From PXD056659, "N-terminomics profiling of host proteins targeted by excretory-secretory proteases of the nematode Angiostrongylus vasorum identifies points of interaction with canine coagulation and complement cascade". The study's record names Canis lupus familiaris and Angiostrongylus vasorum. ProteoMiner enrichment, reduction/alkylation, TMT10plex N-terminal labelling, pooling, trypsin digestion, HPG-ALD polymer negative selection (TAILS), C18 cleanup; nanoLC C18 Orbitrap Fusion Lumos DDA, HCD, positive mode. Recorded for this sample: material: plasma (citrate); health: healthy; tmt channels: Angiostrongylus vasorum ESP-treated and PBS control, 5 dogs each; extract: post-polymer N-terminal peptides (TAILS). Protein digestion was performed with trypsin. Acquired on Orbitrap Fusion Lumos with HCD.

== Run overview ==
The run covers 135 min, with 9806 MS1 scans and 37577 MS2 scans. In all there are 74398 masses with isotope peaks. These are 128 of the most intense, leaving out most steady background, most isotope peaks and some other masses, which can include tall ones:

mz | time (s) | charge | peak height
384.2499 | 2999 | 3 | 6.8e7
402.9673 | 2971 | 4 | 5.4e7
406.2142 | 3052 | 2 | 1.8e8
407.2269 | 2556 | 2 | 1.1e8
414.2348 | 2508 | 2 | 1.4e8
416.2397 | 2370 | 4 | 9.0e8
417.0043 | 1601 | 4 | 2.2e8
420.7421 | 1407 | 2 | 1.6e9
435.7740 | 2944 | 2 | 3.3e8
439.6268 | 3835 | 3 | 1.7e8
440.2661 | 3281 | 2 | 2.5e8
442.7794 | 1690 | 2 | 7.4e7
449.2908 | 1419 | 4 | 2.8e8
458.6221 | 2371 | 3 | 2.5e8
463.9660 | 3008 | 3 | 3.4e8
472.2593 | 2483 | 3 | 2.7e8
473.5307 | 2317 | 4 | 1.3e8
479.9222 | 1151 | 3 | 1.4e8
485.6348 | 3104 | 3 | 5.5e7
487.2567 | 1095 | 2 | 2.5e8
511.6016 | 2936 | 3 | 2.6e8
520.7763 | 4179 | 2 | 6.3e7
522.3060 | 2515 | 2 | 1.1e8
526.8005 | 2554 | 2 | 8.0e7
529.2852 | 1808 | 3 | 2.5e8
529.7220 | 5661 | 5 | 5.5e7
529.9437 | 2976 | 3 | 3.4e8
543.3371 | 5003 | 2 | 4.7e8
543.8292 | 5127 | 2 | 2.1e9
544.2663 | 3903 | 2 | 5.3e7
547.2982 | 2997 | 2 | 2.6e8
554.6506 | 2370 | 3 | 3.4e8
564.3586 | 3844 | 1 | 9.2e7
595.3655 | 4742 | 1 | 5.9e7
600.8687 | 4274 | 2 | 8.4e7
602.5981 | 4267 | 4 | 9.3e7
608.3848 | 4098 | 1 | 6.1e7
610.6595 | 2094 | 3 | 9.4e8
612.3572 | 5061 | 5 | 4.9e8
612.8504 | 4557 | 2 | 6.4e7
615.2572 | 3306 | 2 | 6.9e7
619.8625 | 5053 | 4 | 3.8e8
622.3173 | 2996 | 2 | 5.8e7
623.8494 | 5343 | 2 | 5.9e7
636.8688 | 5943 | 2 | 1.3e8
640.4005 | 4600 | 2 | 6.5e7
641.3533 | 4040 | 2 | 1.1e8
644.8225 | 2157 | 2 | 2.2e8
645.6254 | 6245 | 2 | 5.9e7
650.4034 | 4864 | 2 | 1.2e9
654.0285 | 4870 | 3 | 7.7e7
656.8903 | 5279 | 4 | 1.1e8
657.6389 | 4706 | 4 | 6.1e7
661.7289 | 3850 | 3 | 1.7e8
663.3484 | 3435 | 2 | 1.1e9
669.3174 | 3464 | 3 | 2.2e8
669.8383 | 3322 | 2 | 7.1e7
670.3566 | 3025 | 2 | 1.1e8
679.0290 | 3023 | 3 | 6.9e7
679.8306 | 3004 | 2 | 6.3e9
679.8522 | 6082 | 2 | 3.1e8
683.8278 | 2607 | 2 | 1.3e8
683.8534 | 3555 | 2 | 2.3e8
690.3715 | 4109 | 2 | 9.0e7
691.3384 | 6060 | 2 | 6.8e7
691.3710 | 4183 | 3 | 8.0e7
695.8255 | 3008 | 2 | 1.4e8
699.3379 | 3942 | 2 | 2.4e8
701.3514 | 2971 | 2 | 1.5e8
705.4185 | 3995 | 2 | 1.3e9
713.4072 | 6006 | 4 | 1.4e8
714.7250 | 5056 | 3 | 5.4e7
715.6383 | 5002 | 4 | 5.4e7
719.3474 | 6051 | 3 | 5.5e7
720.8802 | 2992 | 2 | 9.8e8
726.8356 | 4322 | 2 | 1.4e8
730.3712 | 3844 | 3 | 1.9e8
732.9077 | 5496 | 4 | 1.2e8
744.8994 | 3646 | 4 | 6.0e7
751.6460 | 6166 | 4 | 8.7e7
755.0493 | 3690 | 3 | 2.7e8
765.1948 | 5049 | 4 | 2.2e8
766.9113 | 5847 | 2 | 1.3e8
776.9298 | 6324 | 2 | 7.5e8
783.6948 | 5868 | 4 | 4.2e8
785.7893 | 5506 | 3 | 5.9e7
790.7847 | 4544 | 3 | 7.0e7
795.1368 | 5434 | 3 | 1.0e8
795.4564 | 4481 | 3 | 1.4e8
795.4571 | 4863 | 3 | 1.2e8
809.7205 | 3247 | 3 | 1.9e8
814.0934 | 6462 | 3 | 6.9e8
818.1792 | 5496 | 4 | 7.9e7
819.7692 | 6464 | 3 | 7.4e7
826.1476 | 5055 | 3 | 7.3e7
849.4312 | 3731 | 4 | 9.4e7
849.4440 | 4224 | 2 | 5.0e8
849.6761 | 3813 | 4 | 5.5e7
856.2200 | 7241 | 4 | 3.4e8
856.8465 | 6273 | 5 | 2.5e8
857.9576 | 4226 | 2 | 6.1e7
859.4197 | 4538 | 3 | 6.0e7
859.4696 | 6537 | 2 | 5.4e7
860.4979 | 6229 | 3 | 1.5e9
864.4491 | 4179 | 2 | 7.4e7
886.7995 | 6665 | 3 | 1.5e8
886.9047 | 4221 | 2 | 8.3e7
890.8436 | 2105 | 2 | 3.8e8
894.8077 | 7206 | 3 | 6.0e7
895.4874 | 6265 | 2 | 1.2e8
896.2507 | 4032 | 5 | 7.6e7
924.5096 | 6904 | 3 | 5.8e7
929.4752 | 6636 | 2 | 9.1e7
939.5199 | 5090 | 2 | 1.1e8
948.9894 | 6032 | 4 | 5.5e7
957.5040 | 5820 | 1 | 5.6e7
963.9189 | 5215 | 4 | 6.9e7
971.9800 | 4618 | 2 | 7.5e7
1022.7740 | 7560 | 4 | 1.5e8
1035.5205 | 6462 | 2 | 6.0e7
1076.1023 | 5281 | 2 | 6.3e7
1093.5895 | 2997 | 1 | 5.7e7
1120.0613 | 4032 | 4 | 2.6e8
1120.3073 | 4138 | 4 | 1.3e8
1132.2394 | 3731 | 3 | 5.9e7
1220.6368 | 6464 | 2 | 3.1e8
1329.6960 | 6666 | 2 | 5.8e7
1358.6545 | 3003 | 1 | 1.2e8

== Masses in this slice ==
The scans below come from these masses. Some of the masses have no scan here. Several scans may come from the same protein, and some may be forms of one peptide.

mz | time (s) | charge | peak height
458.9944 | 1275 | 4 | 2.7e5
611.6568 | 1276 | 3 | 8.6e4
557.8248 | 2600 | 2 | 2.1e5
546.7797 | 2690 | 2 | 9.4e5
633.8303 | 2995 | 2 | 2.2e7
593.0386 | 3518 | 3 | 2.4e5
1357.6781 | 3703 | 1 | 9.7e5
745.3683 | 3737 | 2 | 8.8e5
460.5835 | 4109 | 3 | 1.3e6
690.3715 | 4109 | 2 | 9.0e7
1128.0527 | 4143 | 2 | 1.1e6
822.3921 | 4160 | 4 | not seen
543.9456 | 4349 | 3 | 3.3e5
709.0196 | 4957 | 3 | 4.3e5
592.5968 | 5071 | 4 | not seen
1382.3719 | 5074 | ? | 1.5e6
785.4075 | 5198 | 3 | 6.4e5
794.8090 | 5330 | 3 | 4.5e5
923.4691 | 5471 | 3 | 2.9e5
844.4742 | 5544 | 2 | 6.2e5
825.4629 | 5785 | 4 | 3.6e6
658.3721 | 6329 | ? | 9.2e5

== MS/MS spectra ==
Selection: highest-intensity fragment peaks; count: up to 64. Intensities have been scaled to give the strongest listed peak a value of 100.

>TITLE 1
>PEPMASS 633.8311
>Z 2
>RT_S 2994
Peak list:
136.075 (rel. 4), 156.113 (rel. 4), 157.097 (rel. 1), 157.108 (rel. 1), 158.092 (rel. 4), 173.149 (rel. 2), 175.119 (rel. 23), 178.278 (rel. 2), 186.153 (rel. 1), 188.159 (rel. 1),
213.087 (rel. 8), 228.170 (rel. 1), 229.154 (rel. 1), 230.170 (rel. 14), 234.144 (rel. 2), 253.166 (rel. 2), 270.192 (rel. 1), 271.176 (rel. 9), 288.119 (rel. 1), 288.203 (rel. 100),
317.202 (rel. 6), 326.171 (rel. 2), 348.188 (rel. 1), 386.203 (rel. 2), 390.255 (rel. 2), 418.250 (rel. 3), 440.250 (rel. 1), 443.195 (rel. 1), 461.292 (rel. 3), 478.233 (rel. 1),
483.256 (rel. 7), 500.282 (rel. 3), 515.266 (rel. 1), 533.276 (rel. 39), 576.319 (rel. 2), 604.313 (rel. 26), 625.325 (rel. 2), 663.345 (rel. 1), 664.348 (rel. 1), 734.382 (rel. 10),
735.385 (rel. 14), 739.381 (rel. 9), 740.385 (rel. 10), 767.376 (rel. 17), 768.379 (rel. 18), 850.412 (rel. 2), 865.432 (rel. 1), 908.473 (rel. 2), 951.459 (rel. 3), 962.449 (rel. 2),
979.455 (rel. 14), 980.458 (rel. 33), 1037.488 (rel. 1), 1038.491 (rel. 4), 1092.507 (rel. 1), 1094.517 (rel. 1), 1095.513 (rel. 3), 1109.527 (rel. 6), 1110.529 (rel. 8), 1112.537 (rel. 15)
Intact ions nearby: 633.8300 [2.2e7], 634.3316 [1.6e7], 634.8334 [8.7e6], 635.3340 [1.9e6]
Putative peptide: (tmt)-STDAYPDLR
Assignment confidence: almost certain, 99%
From: Vitamin K-dependent protein S (PROS1, A0A8C0NRH8, Canis lupus)
Fragment ions:
136.075 imm Y
157.108 y1-H2O
158.092 y1-NH3
175.119 y1
213.087 internal-PD
230.170 tag ion
270.192 y2-H2O
271.176 y2-NH3
288.119 internal-TDA
288.203 y2
317.202 b1
326.171 internal-PDL
386.203 y3-NH3
390.255 a2
418.250 b2
483.256 y4-NH3
500.282 y4
515.266 b3-H2O
533.276 b3
576.319 a4
604.313 b4
663.345 y5
734.382 y6
739.381 a5
767.376 b5
951.459 a7
979.455 b7

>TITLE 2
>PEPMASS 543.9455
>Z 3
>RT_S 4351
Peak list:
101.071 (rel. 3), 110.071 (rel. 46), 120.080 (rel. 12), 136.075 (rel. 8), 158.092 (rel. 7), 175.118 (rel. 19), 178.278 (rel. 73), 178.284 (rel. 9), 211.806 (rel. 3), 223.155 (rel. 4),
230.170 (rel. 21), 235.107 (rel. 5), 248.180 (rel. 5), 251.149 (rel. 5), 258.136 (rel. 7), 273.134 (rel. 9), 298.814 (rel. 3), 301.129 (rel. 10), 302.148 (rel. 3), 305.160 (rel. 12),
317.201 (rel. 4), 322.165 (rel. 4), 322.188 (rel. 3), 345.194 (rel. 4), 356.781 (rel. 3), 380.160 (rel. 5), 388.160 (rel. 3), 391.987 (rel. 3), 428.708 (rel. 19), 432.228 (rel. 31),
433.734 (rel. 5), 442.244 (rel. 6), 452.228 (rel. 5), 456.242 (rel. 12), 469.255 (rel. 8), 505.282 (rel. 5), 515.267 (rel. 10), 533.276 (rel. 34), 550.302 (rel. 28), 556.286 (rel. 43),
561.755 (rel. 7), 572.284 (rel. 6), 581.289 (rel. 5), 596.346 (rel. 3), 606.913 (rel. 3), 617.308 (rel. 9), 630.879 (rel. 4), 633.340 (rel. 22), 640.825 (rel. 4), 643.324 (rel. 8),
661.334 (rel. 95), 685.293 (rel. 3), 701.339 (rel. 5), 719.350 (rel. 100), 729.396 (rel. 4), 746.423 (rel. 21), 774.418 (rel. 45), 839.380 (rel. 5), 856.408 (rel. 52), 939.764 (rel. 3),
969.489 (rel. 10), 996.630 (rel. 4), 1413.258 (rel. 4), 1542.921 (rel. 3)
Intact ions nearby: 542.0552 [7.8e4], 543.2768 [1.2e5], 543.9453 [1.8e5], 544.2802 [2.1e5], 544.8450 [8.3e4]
Putative peptide: (tmt)-SDTQLHYSFFR
Assignment confidence: almost certain, 99%
From: Fc receptor like 2 (LOC490399, A0A8C0YZN7, Canis lupus)
Fragment ions:
101.071 imm Q
110.071 imm H
120.080 imm F
136.075 imm Y
158.092 y1-NH3
175.118 y1
223.155 internal-LH-CO
230.170 tag ion
235.107 internal-SF
251.149 internal-LH
273.134 internal-HY-CO
301.129 internal-HY
305.160 y2-NH3
317.201 b1
322.188 y2
388.160 internal-HYS
428.708 y6²⁺
432.228 b2
452.228 y3-NH3
456.242 b6²⁺
469.255 y3
505.282 a3
515.267 b3-H2O
533.276 b3
556.286 y4
572.284 b8-H2O²⁺
581.289 b8²⁺
633.340 a4
643.324 b4-H2O
661.334 b4
701.339 y5-H2O
719.350 y5
746.423 a5
774.418 b5
839.380 y6-NH3
856.408 y6
969.489 y7

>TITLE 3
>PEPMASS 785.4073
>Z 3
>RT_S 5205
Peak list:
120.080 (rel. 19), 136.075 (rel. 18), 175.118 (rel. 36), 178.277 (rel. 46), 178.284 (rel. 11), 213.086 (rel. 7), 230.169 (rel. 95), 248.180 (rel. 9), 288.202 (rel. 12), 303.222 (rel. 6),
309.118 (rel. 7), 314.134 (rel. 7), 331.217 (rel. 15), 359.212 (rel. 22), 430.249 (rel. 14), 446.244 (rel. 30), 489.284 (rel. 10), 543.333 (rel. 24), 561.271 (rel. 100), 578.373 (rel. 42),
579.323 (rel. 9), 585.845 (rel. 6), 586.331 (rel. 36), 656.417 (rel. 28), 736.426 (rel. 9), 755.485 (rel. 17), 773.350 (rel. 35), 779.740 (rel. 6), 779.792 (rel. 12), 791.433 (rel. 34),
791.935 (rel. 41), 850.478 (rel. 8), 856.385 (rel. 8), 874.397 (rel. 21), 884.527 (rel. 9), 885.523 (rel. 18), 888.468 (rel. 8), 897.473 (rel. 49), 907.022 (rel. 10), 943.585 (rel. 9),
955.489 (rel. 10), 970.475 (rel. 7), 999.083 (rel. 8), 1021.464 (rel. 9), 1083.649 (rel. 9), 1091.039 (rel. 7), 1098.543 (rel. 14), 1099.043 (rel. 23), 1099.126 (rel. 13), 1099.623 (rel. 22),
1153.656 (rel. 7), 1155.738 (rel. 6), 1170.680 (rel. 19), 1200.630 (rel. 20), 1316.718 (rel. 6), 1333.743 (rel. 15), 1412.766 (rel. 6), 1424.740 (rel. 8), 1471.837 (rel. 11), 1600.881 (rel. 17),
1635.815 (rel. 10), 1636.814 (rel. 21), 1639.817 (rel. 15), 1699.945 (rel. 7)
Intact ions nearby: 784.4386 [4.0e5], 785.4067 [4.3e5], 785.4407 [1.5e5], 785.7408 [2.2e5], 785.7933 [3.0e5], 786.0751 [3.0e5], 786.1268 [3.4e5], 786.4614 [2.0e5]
Putative peptide: (tmt)-TDDPDTFYSFK(tmt)YQIR
Assignment confidence: almost certain, 99%
From: Thiol proteinase inhibitor (A0A8C0SVC3, Canis lupus)
Fragment ions:
120.080 imm F
136.075 imm Y
175.118 y1
213.086 internal-DP
230.169 tag ion
288.202 y2
303.222 a1
314.134 internal-PDT
331.217 b1
446.244 b2
561.271 b3
579.323 y4
585.845 y7²⁺
773.350 b5
791.433 y10²⁺
791.935 y10²⁺ iso1
856.385 b6-H2O
874.397 b6
888.468 y12-H2O²⁺
897.473 y12²⁺
1021.464 b7
1083.649 y6
1153.656 y7-NH3
1170.680 y7
1316.718 y8-NH3
1333.743 y8

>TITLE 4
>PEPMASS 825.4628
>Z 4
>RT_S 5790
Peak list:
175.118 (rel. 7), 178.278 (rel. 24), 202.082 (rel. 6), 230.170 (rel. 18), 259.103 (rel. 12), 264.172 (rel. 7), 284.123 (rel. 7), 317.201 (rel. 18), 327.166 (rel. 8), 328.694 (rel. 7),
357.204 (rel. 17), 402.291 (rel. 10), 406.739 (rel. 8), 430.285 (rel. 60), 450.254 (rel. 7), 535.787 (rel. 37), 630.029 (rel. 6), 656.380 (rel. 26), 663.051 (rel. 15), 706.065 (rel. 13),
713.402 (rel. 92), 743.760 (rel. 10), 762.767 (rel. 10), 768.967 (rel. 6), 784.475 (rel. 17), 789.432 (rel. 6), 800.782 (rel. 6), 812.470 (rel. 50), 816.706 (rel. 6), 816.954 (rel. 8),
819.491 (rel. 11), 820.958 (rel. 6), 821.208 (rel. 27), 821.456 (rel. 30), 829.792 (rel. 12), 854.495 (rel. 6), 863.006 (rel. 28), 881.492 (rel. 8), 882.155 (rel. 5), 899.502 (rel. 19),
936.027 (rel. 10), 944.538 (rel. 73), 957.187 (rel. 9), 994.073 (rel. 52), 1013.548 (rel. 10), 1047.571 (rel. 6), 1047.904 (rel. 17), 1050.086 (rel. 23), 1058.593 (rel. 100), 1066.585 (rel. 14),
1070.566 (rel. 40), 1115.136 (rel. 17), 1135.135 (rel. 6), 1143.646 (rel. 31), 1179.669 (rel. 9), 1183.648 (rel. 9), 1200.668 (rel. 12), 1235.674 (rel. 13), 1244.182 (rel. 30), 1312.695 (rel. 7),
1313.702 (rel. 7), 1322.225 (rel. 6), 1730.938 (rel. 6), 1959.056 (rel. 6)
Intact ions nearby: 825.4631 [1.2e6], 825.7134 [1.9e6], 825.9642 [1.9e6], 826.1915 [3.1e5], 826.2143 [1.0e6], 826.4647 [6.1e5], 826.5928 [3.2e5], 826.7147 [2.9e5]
Putative peptide: (tmt)-SLPEGVSNGIEVYSTK(tmt)ISC(cam)K(tmt)VTSR
Assignment confidence: almost certain, 99%
From: Inter-alpha-trypsin inhibitor heavy chain H3 (ITIH3, A0A8P0SJ97, Canis lupus)
Fragment ions:
175.118 y1
202.082 internal-SN
230.170 tag ion
259.103 internal-SNG
284.123 internal-PEG
317.201 b1
402.291 a2
430.285 b2
630.029 y12³⁺
656.380 b4
663.051 y13³⁺
706.065 y14³⁺
713.402 b5
743.760 y15³⁺
762.767 y16³⁺
768.967 y9²⁺
784.475 a6
800.782 y17³⁺
812.470 b6
819.491 y10²⁺
820.958 parent-H2O⁴⁺
821.208 parent-NH3⁴⁺
821.456 parent-NH3⁴⁺ iso1
829.792 y18³⁺
854.495 y11-NH3²⁺
863.006 y11²⁺
881.492 b7-H2O
899.502 b7
936.027 y12-NH3²⁺
944.538 y12²⁺
957.187 y22³⁺
994.073 y13²⁺
1013.548 b8
1050.086 y14-NH3²⁺
1058.593 y14²⁺
1066.585 y7
1070.566 b9
1115.136 y15²⁺
1135.135 y16-NH3²⁺
1143.646 y16²⁺
1179.669 y8
1183.648 b10
1200.668 y17²⁺
1235.674 y18-NH3²⁺
1244.182 y18²⁺
1312.695 b11
1313.702 b11 iso1
1322.225 y20²⁺

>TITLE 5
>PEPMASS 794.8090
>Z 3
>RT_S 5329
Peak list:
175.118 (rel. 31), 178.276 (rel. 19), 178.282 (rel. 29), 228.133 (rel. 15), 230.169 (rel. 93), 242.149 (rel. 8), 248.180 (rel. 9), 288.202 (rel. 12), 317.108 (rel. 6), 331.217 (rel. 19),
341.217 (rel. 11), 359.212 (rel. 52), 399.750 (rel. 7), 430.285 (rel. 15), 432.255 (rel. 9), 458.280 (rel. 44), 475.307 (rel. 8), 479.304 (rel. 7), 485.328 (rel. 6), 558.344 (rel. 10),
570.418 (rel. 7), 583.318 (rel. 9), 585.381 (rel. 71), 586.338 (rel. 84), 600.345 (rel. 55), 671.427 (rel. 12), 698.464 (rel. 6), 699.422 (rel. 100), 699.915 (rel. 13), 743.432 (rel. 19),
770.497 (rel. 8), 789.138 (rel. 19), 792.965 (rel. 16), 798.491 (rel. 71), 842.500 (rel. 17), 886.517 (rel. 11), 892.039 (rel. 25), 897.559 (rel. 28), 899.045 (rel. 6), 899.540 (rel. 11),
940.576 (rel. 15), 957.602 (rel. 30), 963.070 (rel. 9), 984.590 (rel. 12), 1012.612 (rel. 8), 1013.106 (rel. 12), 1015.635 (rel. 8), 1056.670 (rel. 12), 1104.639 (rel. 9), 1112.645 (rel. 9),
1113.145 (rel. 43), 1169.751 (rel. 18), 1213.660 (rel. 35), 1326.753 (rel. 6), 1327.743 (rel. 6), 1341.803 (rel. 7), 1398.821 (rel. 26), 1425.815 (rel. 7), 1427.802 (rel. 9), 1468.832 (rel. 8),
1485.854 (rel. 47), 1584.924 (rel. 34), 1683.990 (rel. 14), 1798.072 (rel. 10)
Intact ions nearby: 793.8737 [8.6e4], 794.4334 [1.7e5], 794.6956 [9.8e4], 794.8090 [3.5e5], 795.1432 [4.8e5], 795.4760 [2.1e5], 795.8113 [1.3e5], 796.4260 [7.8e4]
Putative peptide: (tmt)-EVQLVVSGGDLVK(tmt)PAGSLR
Assignment confidence: more likely than not, 75%
Other candidates: another sequence or form [less likely, 25%]
Fragment ions:
175.118 y1
228.133 internal-VQ
230.169 tag ion
242.149 internal-QL
288.202 y2
317.108 internal-SGGD
331.217 a1
341.217 internal-VQL
359.212 b1
430.285 a2
432.255 y4
458.280 b2
479.304 y7²⁺
558.344 a3
570.418 internal-LVK(tmt)
583.318 y6-NH3
585.381 y9²⁺
586.338 b3
600.345 y6
671.427 a4
699.422 b4
699.915 y12²⁺
743.432 y13²⁺
770.497 a5
789.138 parent-NH3³⁺
792.965 y14²⁺
798.491 b5
842.500 y15²⁺
892.039 b13²⁺
897.559 b6
899.045 y16²⁺
899.540 y16²⁺ iso1
957.602 y7
963.070 y17²⁺
984.590 b7
1012.612 y18²⁺
1013.106 y18²⁺ iso1
1056.670 y8
1169.751 y9
1213.660 b10
1326.753 b11
1341.803 y11
1398.821 y12
1425.815 b12
1468.832 y13-NH3
1485.854 y13
1584.924 y14
1683.990 y15

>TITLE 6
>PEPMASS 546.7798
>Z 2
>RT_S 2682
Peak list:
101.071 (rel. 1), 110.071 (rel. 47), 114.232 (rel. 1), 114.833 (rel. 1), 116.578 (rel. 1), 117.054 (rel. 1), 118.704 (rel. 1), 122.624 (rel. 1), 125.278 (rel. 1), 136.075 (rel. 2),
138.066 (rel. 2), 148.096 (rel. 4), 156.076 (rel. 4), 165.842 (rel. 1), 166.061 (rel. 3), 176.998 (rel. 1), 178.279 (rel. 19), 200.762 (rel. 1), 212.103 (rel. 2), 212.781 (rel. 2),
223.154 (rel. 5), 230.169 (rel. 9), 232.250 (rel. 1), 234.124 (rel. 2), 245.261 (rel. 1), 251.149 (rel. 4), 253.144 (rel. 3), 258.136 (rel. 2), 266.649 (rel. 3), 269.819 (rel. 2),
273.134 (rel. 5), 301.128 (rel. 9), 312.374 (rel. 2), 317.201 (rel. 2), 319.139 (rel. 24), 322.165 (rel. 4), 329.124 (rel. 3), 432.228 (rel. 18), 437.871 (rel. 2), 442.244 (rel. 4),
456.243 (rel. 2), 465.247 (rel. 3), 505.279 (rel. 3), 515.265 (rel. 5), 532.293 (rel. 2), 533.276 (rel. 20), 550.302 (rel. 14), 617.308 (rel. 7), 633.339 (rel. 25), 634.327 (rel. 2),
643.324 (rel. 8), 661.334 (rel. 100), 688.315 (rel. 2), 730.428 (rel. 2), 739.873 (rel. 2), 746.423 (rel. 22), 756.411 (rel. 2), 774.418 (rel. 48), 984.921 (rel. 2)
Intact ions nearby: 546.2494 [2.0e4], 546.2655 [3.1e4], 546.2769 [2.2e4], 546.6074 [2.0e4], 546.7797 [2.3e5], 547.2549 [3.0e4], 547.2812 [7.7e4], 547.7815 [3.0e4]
Against scan 2, the neutral mass is about 537.27 Da lighter. Recurring here: scan 2's b1, b2, b3, b4, b5 and b6²⁺. Moved by the same mass: that scan's y6 to 319.139 (y2 here).
Putative peptide: (tmt)-SDTQLHY
Assignment confidence: highly likely, 95%
From: Fc receptor like 2 (LOC490399, A0A8C0YZN7, Canis lupus)
Fragment ions:
101.071 imm Q
110.071 imm H
136.075 imm Y
223.154 internal-LH-CO
230.169 tag ion
251.149 internal-LH
301.128 y2-H2O
317.201 b1
319.139 y2
322.165 y5-H2O²⁺
432.228 b2
456.243 b6²⁺
505.279 a3
515.265 b3-H2O
533.276 b3
633.339 a4
643.324 b4-H2O
661.334 b4
746.423 a5
756.411 b5-H2O
774.418 b5

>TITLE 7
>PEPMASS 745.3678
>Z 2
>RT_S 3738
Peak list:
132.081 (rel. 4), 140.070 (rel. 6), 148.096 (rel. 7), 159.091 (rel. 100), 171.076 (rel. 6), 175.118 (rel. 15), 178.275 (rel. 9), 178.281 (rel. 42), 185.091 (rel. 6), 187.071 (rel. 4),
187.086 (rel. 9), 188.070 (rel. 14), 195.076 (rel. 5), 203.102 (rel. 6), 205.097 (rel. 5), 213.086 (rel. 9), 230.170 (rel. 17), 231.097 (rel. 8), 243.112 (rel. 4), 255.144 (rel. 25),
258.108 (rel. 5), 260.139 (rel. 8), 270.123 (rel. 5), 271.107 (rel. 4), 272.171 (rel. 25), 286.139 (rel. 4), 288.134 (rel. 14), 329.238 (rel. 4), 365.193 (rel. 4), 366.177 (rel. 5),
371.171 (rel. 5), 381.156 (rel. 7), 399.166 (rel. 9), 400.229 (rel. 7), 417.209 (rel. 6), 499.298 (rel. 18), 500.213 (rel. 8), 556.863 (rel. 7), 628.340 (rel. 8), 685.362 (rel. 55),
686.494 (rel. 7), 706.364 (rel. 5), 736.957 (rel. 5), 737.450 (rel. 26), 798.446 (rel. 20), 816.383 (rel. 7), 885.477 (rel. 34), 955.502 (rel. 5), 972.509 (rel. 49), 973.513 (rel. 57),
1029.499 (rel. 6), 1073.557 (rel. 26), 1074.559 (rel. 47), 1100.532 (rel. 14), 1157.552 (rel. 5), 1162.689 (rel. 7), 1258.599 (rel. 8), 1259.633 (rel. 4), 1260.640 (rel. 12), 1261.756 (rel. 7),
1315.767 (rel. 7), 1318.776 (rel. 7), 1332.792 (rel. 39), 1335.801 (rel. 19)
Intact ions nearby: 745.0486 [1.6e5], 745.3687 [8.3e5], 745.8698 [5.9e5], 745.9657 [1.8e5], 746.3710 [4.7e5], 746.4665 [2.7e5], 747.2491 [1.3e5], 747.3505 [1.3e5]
Putative peptide: ETWTSSIGEVQPR
Assignment confidence: almost certain, 99%
From: Prothrombin (F2, A0A8C0PX10, Canis lupus)
Fragment ions:
159.091 imm W
175.118 y1
187.071 internal-GE
203.102 a2
213.086 b2-H2O
231.097 b2
255.144 y2-NH3
260.139 internal-TW-CO
270.123 internal-TW-H2O
272.171 y2
286.139 internal-GEV
288.134 internal-TW
399.166 b3-H2O
400.229 y3
499.298 y4
500.213 b4-H2O
628.340 y5
685.362 y6
798.446 y7
885.477 y8
972.509 y9
973.513 y9 iso1
1073.557 y10
1259.633 y11

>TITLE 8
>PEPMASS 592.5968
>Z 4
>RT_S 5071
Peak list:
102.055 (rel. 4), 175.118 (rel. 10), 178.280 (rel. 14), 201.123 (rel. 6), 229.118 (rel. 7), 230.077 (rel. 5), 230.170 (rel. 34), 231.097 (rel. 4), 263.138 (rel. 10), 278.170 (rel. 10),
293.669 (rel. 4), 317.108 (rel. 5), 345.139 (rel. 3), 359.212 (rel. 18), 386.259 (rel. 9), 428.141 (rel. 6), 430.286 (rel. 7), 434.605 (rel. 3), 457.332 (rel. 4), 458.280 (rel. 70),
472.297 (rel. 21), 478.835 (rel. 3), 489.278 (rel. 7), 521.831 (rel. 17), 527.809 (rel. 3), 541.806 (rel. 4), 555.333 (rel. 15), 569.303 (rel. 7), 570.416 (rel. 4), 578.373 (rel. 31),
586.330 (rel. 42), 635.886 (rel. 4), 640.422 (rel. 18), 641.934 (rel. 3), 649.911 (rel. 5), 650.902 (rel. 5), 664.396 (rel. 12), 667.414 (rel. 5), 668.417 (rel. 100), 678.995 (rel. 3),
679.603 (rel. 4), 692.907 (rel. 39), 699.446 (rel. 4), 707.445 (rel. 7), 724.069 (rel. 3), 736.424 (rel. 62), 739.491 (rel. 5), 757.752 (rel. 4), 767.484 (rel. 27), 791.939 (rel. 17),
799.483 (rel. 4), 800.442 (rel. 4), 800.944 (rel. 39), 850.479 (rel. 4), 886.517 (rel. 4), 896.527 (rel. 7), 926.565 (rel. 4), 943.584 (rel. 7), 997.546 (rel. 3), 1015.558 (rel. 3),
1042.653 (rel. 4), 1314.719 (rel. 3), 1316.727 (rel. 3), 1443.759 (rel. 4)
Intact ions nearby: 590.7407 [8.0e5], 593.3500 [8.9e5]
Putative peptide: (tmt)-EVPLVESGGDLVK(tmt)PGGSLR
Assignment confidence: more likely than not, 75%
Other candidates: another sequence or form [less likely, 25%]
Fragment ions:
102.055 imm E
175.118 y1
201.123 internal-SL
229.118 internal-VE
230.077 internal-GGD
230.170 tag ion
293.669 y6²⁺
317.108 internal-SGGD
359.212 b1
430.286 a2
457.332 internal-VK(tmt)
458.280 b2
472.297 y7²⁺
489.278 y5
521.831 y8²⁺
555.333 b3
569.303 y6-NH3
570.416 internal-LVK(tmt)
578.373 y9²⁺
586.330 y6
635.886 y10²⁺
640.422 a4
664.396 y11²⁺
668.417 b4
692.907 y12²⁺
736.424 y13²⁺
739.491 a5
767.484 b5
791.939 y14-H2O²⁺
800.944 y14²⁺
850.479 y15²⁺
896.527 b6
926.565 y7-NH3
943.584 y7
1042.653 y8

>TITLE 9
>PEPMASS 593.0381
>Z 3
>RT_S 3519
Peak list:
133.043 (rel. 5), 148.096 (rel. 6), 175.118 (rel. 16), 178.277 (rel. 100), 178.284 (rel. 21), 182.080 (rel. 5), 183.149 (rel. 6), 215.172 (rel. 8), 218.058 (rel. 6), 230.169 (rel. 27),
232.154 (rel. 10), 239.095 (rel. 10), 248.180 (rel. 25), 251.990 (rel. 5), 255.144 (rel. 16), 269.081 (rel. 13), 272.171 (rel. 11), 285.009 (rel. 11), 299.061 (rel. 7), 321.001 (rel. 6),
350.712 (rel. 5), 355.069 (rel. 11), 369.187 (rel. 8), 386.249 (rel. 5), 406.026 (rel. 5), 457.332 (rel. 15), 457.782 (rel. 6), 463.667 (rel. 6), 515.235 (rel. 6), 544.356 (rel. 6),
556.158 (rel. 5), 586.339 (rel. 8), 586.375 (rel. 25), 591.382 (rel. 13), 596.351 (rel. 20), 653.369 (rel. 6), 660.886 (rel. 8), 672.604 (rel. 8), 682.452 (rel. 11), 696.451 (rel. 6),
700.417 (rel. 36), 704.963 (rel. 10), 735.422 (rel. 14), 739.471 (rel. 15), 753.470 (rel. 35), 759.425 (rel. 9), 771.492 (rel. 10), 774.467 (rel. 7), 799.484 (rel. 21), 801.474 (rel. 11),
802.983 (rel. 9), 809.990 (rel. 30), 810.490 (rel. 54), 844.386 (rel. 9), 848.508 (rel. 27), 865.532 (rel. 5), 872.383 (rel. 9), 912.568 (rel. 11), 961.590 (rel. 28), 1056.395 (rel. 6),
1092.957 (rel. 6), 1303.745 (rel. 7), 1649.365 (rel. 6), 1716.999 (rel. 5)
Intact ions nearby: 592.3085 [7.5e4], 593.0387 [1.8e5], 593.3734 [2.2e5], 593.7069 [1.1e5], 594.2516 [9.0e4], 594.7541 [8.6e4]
Putative peptide: (tmt)-KVENVLIRPINPR
Assignment confidence: about even, 50%
Other candidates: K(tmt)VENVLIRPINPR [about even, 50%]
Positional isomers that this scan does not fully resolve.
From: Vitamin K-dependent protein S (PROS1, A0A8C0NRH8, Canis lupus)
Fragment ions for the first candidate:
175.118 y1
230.169 tag ion
255.144 y2-NH3
272.171 y2
350.712 b4²⁺
369.187 y3-NH3
457.332 b2
586.375 b3
591.382 b8²⁺
596.351 y5
660.886 y11²⁺
696.451 b10²⁺
700.417 b4
735.422 y6-NH3
753.470 b11²⁺
771.492 a5
799.484 b5
848.508 y7-NH3
865.532 y7
912.568 b6
961.590 y8-NH3
1303.745 y11-NH3

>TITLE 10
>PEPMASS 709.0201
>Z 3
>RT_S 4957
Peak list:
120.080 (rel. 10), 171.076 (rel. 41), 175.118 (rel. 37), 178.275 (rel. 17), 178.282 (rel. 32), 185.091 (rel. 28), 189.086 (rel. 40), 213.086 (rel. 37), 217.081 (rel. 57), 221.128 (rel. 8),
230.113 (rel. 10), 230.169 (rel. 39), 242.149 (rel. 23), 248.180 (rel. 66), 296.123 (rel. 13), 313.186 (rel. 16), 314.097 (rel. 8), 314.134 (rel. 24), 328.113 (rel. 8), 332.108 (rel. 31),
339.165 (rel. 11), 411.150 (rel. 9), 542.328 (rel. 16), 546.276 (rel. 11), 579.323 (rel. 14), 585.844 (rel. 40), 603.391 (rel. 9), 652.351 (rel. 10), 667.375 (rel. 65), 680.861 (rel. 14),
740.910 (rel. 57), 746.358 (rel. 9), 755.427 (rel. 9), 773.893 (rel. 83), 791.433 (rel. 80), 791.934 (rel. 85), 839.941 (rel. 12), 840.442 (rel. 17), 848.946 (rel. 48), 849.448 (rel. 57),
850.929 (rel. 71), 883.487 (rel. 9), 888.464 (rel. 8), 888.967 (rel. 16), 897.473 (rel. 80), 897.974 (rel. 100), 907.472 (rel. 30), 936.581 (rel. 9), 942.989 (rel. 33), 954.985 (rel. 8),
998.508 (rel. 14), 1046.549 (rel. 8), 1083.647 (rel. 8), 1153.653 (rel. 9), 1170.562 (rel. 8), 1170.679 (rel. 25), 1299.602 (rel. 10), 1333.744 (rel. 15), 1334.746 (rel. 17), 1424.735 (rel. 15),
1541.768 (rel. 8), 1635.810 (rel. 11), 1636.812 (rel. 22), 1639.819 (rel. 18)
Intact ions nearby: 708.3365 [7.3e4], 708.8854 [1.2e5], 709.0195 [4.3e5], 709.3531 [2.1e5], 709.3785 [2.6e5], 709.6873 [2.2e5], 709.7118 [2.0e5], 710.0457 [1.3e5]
Against scan 3, this peptide measures about 229.16 Da lighter. Recurring here: that scan's y1, y4, y6, y7, y7²⁺, y8, y10²⁺ and y12²⁺. Moved by the same mass: that scan's b2 to 217.081, b3 to 332.108.
Putative peptide: TDDPDTFYSFK(tmt)YQIR
Assignment confidence: almost certain, 99%
From: Thiol proteinase inhibitor (A0A8C0SVC3, Canis lupus)
Fragment ions:
120.080 imm F
175.118 y1
185.091 internal-DP-CO
189.086 a2
213.086 internal-DP
217.081 b2
230.169 tag ion
242.149 internal-QI
296.123 internal-PDT-H2O
314.097 b3-H2O
314.134 internal-PDT
328.113 internal-DDP
332.108 b3
411.150 b4-H2O
542.328 y6²⁺
579.323 y4
585.844 y7²⁺
667.375 y8²⁺
740.910 y9²⁺
755.427 internal-YSFK(tmt)
791.433 y10²⁺
791.934 y10²⁺ iso1
839.941 y11-H2O²⁺
840.442 y11-H2O²⁺ iso1
848.946 y11²⁺
849.448 y11²⁺ iso1
888.464 y12-H2O²⁺
888.967 y12-NH3²⁺
897.473 y12²⁺
897.974 y12²⁺ iso1
936.581 y5
954.985 y13²⁺
1083.647 y6
1153.653 y7-NH3
1170.679 y7
1333.744 y8
1334.746 y8 iso1

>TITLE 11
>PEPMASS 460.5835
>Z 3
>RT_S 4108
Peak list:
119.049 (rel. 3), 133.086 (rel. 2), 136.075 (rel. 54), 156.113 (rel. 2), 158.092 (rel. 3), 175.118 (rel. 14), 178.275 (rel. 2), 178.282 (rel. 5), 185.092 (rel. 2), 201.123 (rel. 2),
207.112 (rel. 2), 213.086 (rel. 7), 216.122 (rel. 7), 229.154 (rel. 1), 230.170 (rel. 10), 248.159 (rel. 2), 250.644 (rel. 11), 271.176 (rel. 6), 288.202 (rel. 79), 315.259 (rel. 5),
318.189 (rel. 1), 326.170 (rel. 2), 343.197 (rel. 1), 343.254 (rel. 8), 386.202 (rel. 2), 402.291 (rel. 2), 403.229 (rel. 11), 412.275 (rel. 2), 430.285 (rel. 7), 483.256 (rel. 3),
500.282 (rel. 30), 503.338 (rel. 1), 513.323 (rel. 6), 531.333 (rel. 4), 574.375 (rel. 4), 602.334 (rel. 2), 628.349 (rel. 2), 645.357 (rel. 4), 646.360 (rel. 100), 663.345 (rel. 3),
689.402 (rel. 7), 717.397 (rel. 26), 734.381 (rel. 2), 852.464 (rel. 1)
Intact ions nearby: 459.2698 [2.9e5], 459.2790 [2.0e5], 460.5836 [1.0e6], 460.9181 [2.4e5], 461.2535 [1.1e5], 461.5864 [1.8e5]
Against scan 1, the neutral mass is about 113.08 Da heavier. The peaks in common include scan 1's y1, y2, y4, y5 and y6. Shifted by that mass: scan 1's b1 to 430.285 (b2 here), b2 to 531.333 (b3 here), b3 to 646.360 (b4 here), b4 to 717.397 (b5 here).
Putative peptide: (tmt)-LSTDAYPDLR
Assignment confidence: almost certain, 99%
From: Vitamin K-dependent protein S (PROS1, A0A8C0NRH8, Canis lupus)
Fragment ions:
136.075 imm Y
158.092 y1-NH3
175.118 y1
185.092 internal-PD-CO
213.086 internal-PD
230.170 tag ion
250.644 y4²⁺
271.176 y2-NH3
288.202 y2
315.259 a1
326.170 internal-PDL
343.254 b1
386.202 y3-NH3
402.291 a2
403.229 y3
412.275 b2-H2O
430.285 b2
483.256 y4-NH3
500.282 y4
503.338 a3
513.323 b3-H2O
531.333 b3
628.349 b4-H2O
646.360 b4
663.345 y5
689.402 a5
717.397 b5
734.381 y6

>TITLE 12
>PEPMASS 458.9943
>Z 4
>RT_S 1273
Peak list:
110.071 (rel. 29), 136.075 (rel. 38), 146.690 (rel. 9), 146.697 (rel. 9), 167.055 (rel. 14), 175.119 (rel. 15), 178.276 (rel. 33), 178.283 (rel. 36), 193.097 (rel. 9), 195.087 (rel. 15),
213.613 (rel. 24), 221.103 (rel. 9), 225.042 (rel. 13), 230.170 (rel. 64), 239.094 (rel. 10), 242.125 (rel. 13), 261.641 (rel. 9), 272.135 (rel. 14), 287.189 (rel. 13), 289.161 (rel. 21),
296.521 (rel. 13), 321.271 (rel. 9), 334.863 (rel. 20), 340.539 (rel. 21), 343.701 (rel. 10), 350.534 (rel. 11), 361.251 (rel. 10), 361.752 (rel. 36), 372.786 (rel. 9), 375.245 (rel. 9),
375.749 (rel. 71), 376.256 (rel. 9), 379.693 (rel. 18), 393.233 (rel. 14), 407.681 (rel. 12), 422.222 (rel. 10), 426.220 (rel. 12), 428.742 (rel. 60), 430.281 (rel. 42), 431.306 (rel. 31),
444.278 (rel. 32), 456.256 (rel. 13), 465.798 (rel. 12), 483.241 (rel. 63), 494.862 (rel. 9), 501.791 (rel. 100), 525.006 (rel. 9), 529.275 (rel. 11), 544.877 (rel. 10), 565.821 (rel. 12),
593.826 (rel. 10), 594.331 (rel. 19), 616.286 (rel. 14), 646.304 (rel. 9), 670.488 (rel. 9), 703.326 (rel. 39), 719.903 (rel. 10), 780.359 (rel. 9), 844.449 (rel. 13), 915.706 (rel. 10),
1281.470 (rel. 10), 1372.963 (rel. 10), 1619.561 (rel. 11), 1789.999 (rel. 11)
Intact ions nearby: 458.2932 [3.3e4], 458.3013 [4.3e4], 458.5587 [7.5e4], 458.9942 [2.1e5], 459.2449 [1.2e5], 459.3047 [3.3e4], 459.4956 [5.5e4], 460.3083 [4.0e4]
Putative peptide: (tmt)-YK(tmt)HDQGYGHNR
Assignment confidence: almost certain, 99%
From: Thiol proteinase inhibitor (A0A8C0SVC3, Canis lupus)
Fragment ions:
110.071 imm H
136.075 imm Y
175.119 y1
195.087 internal-GH
213.613 y3²⁺
230.170 tag ion
242.125 y4²⁺
272.135 y2-NH3
289.161 y2
296.521 b3³⁺
334.863 b4³⁺
375.749 b2²⁺
393.233 b1
407.681 y7-NH3²⁺
426.220 y3
444.278 b3²⁺
483.241 y4
501.791 b4²⁺
565.821 b5²⁺
594.331 b6²⁺
646.304 y5
703.326 y6

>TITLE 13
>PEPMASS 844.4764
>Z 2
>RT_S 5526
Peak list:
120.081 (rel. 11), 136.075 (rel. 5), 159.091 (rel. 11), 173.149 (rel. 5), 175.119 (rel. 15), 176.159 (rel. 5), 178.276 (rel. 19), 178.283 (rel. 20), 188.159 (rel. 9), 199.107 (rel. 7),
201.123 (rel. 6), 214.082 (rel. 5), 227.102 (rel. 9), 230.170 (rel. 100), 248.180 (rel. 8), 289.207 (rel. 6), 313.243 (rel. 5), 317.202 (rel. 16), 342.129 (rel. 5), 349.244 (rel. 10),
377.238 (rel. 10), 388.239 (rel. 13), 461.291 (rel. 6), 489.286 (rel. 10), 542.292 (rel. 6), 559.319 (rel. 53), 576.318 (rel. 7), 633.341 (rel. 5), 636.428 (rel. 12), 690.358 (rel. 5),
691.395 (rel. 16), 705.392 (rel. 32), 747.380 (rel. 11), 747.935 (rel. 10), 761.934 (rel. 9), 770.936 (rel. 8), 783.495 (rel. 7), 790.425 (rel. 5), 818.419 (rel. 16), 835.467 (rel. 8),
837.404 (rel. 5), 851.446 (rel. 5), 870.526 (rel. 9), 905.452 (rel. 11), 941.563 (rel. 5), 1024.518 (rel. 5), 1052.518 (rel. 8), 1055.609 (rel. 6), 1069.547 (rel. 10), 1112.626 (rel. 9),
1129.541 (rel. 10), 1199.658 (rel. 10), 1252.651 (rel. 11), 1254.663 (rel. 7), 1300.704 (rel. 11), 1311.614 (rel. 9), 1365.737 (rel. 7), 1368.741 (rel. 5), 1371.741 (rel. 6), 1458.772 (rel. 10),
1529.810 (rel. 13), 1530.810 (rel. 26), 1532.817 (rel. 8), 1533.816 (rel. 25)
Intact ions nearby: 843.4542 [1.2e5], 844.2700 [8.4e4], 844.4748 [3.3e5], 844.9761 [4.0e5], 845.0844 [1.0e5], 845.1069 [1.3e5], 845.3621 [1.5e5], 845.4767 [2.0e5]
Putative peptide: (tmt)-SATSGGGASFK(tmt)LF
Assignment confidence: almost certain, 99%
From: Fc receptor like 2 (LOC490399, A0A8C0YZN7, Canis lupus)
Fragment ions:
120.081 imm F
230.170 tag ion
289.207 a1
317.202 b1
388.239 b2
461.291 a3
489.286 b3
576.318 b4
633.341 b5
636.428 y3
690.358 b6
705.392 b11²⁺
747.380 b7
761.934 b12²⁺
783.495 y4
790.425 a8
818.419 b8
835.467 parent-H2O²⁺
870.526 y5
905.452 b9
941.563 y6
1024.518 a10
1052.518 b10
1055.609 y8
1112.626 y9
1199.658 y10
1300.704 y11
1371.741 y12

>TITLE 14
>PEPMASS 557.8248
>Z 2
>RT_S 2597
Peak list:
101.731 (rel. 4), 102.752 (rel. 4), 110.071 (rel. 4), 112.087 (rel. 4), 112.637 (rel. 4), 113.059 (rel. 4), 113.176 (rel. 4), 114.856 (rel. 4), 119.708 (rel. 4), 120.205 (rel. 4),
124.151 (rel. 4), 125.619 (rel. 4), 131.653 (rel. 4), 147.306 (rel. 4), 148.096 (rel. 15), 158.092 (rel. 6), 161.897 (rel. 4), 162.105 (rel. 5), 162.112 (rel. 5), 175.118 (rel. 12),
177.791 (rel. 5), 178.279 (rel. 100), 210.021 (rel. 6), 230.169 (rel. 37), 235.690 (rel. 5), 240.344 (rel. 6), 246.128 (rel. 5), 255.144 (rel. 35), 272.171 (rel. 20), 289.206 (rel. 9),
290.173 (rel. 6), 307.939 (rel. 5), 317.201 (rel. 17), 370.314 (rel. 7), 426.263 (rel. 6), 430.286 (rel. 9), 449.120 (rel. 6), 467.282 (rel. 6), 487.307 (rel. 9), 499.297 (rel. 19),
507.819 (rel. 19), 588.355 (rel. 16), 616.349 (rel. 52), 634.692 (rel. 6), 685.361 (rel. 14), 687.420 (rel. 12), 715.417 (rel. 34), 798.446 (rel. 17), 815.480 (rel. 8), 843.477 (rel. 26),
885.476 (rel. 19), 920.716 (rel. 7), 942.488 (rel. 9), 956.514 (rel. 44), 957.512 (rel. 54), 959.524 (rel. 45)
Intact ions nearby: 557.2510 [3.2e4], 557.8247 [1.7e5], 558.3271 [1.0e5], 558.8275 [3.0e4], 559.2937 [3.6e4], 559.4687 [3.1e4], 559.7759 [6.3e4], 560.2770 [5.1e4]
Against scan 7, this peptide measures about 375.09 Da lighter. Recurring here: scan 7's y1, y2, y4, y6 and y7.
Putative peptide: (tmt)-SIGEVQPR
Assignment confidence: almost certain, 99%
From: Prothrombin (F2, A0A8C0PX10, Canis lupus)
Fragment ions:
112.087 imm R-NH3
158.092 y1-NH3
175.118 y1
230.169 tag ion
255.144 y2-NH3
272.171 y2
289.206 a1
317.201 b1
430.286 b2
487.307 b3
499.297 y4
588.355 a4
616.349 b4
685.361 y6
687.420 a5
715.417 b5
798.446 y7
815.480 a6
843.477 b6

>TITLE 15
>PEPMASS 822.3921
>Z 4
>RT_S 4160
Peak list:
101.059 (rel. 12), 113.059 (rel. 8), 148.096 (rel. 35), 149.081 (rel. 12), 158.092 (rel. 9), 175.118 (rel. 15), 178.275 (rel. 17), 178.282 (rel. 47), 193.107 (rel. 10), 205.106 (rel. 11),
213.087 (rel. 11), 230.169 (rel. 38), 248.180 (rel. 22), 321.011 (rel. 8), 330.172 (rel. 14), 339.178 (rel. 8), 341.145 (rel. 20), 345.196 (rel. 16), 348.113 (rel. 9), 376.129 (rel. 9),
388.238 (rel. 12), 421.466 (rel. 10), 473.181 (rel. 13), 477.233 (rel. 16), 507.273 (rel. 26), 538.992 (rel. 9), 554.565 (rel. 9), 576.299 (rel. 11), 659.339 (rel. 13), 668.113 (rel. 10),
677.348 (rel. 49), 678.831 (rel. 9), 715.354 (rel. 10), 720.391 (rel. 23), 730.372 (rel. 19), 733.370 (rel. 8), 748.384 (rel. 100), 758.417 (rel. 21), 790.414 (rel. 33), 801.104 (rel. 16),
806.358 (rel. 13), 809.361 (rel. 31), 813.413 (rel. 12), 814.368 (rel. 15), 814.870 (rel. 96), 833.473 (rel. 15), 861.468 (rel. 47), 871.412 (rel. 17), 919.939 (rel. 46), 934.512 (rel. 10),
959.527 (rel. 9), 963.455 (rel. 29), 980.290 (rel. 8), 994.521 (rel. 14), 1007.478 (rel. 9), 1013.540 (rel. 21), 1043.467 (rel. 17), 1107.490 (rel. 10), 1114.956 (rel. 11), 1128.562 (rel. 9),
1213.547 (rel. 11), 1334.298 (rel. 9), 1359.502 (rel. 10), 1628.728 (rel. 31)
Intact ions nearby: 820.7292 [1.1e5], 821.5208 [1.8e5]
Putative peptide: (tmt)-SC(cam)VTAIPDQC(cam)SPLPC(cam)NEDGYK(tmt)TC(cam)R
Assignment confidence: almost certain, 99%
From: Vitamin K-dependent protein S (PROS1, A0A8C0NRH8, Canis lupus)
Fragment ions:
158.092 y1-NH3
175.118 y1
213.087 internal-PD
230.169 tag ion
341.145 internal-PDQ
376.129 internal-QC(cam)S
473.181 internal-QC(cam)SP
477.233 b2
507.273 y6²⁺
576.299 b3
659.339 b4-H2O
677.348 b4
720.391 a5
730.372 b5-H2O
748.384 b5
806.358 y11-NH3²⁺
809.361 y18³⁺
814.870 y11²⁺
833.473 a6
861.468 b6
871.412 y12²⁺
919.939 y13²⁺
963.455 y14²⁺
1013.540 y6
1043.467 y15²⁺
1107.490 y16²⁺
1128.562 y7
1213.547 y18²⁺
1628.728 y11

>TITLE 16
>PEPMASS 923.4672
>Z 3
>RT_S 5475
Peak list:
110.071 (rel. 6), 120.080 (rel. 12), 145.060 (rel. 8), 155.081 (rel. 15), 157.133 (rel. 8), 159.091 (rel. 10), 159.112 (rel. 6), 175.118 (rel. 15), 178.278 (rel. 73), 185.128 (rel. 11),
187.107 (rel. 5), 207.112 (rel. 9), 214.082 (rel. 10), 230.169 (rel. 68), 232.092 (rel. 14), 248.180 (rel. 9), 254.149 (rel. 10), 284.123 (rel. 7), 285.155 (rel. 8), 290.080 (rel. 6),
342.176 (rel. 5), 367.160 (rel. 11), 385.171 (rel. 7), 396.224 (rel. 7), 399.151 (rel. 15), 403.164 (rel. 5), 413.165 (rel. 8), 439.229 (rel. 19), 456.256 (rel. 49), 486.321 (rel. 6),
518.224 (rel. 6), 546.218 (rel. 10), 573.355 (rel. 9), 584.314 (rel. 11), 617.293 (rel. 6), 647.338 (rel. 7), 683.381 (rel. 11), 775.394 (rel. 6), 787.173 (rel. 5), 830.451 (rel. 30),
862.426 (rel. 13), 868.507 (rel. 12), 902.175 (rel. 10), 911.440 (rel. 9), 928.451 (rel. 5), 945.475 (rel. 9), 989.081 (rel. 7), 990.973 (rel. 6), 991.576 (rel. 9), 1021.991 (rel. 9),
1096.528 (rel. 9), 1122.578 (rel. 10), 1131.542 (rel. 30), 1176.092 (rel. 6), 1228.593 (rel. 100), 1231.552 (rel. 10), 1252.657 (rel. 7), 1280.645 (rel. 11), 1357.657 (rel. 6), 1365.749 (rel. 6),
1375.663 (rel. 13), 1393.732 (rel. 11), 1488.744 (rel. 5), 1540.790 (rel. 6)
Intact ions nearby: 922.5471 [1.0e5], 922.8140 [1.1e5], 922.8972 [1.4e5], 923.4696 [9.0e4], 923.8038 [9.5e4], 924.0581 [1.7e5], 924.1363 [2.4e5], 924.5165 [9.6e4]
Putative peptide: IASFSQK(tmt)C(cam)ELFPGEDFVQPPSR
Assignment confidence: almost certain, 99%
From: Thiol proteinase inhibitor (A0A8C0SVC3, Canis lupus)
Fragment ions:
120.080 imm F
155.081 internal-PG
157.133 a2
175.118 y1
185.128 b2
230.169 tag ion
254.149 b3-H2O
284.123 internal-PGE
290.080 internal-C(cam)E
342.176 y3-NH3
399.151 internal-PGED
403.164 internal-C(cam)EL
439.229 y4-NH3
456.256 y4
486.321 internal-QK(tmt)
546.218 internal-PGEDF
573.355 internal-SQK(tmt)
584.314 y5
617.293 b6-NH3
647.338 internal-K(tmt)C(cam)E
683.381 y6
775.394 internal-QK(tmt)C(cam)E
830.451 y7
928.451 y8-NH3
945.475 y8
991.576 b7
1131.542 y10
1228.593 y11
1252.657 a9
1280.645 b9
1357.657 y12-H2O
1375.663 y12
1393.732 b10
1488.744 y13
1540.790 b11

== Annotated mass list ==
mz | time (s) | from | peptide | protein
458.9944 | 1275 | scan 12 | (tmt)-YK(tmt)HDQGYGHNR | Thiol proteinase inhibitor (A0A8C0SVC3)
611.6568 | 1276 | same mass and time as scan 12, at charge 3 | (tmt)-YK(tmt)HDQGYGHNR | Thiol proteinase inhibitor (A0A8C0SVC3)
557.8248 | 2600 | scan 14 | (tmt)-SIGEVQPR | Prothrombin (A0A8C0PX10)
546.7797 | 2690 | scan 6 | (tmt)-SDTQLHY | Fc receptor like 2 (A0A8C0YZN7)
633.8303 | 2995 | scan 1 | (tmt)-STDAYPDLR | PROS1
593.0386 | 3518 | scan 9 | (tmt)-KVENVLIRPINPR (site uncertain) | PROS1
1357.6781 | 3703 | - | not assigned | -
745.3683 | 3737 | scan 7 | ETWTSSIGEVQPR | Prothrombin (A0A8C0PX10)
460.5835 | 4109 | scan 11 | (tmt)-LSTDAYPDLR | PROS1
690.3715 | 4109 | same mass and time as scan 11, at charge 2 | (tmt)-LSTDAYPDLR | PROS1
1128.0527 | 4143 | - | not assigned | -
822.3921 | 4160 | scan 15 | (tmt)-SC(cam)VTAIPDQC(cam)SPLPC(cam)NEDGYK(tmt)TC(cam)R | PROS1
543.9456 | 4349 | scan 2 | (tmt)-SDTQLHYSFFR | Fc receptor like 2 (A0A8C0YZN7)
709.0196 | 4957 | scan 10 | TDDPDTFYSFK(tmt)YQIR | Thiol proteinase inhibitor (A0A8C0SVC3)
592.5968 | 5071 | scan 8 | (tmt)-EVPLVESGGDLVK(tmt)PGGSLR (uncertain) | -
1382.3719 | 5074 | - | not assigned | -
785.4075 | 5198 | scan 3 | (tmt)-TDDPDTFYSFK(tmt)YQIR | Thiol proteinase inhibitor (A0A8C0SVC3)
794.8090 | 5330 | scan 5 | (tmt)-EVQLVVSGGDLVK(tmt)PAGSLR (uncertain) | -
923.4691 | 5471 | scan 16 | IASFSQK(tmt)C(cam)ELFPGEDFVQPPSR | Thiol proteinase inhibitor (A0A8C0SVC3)
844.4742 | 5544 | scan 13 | (tmt)-SATSGGGASFK(tmt)LF | Fc receptor like 2 (A0A8C0YZN7)
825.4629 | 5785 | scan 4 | (tmt)-SLPEGVSNGIEVYSTK(tmt)ISC(cam)K(tmt)VTSR | ITIH3
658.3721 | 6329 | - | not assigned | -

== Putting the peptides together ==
- Scans 1, 9, 11 and 15: 4 peptides of Vitamin K-dependent protein S (PROS1, A0A8C0NRH8, Canis lupus). These scans cover residues 102-135 and 433-445 of its 788 residues.
- Scans 2, 6 and 13: 3 peptides of Fc receptor like 2 (LOC490399, A0A8C0YZN7, Canis lupus). These scans cover residues 180-190 and 387-399 of its 543 residues.
- Scans 3, 10, 12 and 16: 3 peptides of Thiol proteinase inhibitor (A0A8C0SVC3, Canis lupus). These scans cover residues 65-79, 241-262 and 443-453 of its 650 residues.
- Scans 7 and 14: 2 peptides of Prothrombin (F2, A0A8C0PX10, Canis lupus). These scans cover residues 508-520 of its 621 residues.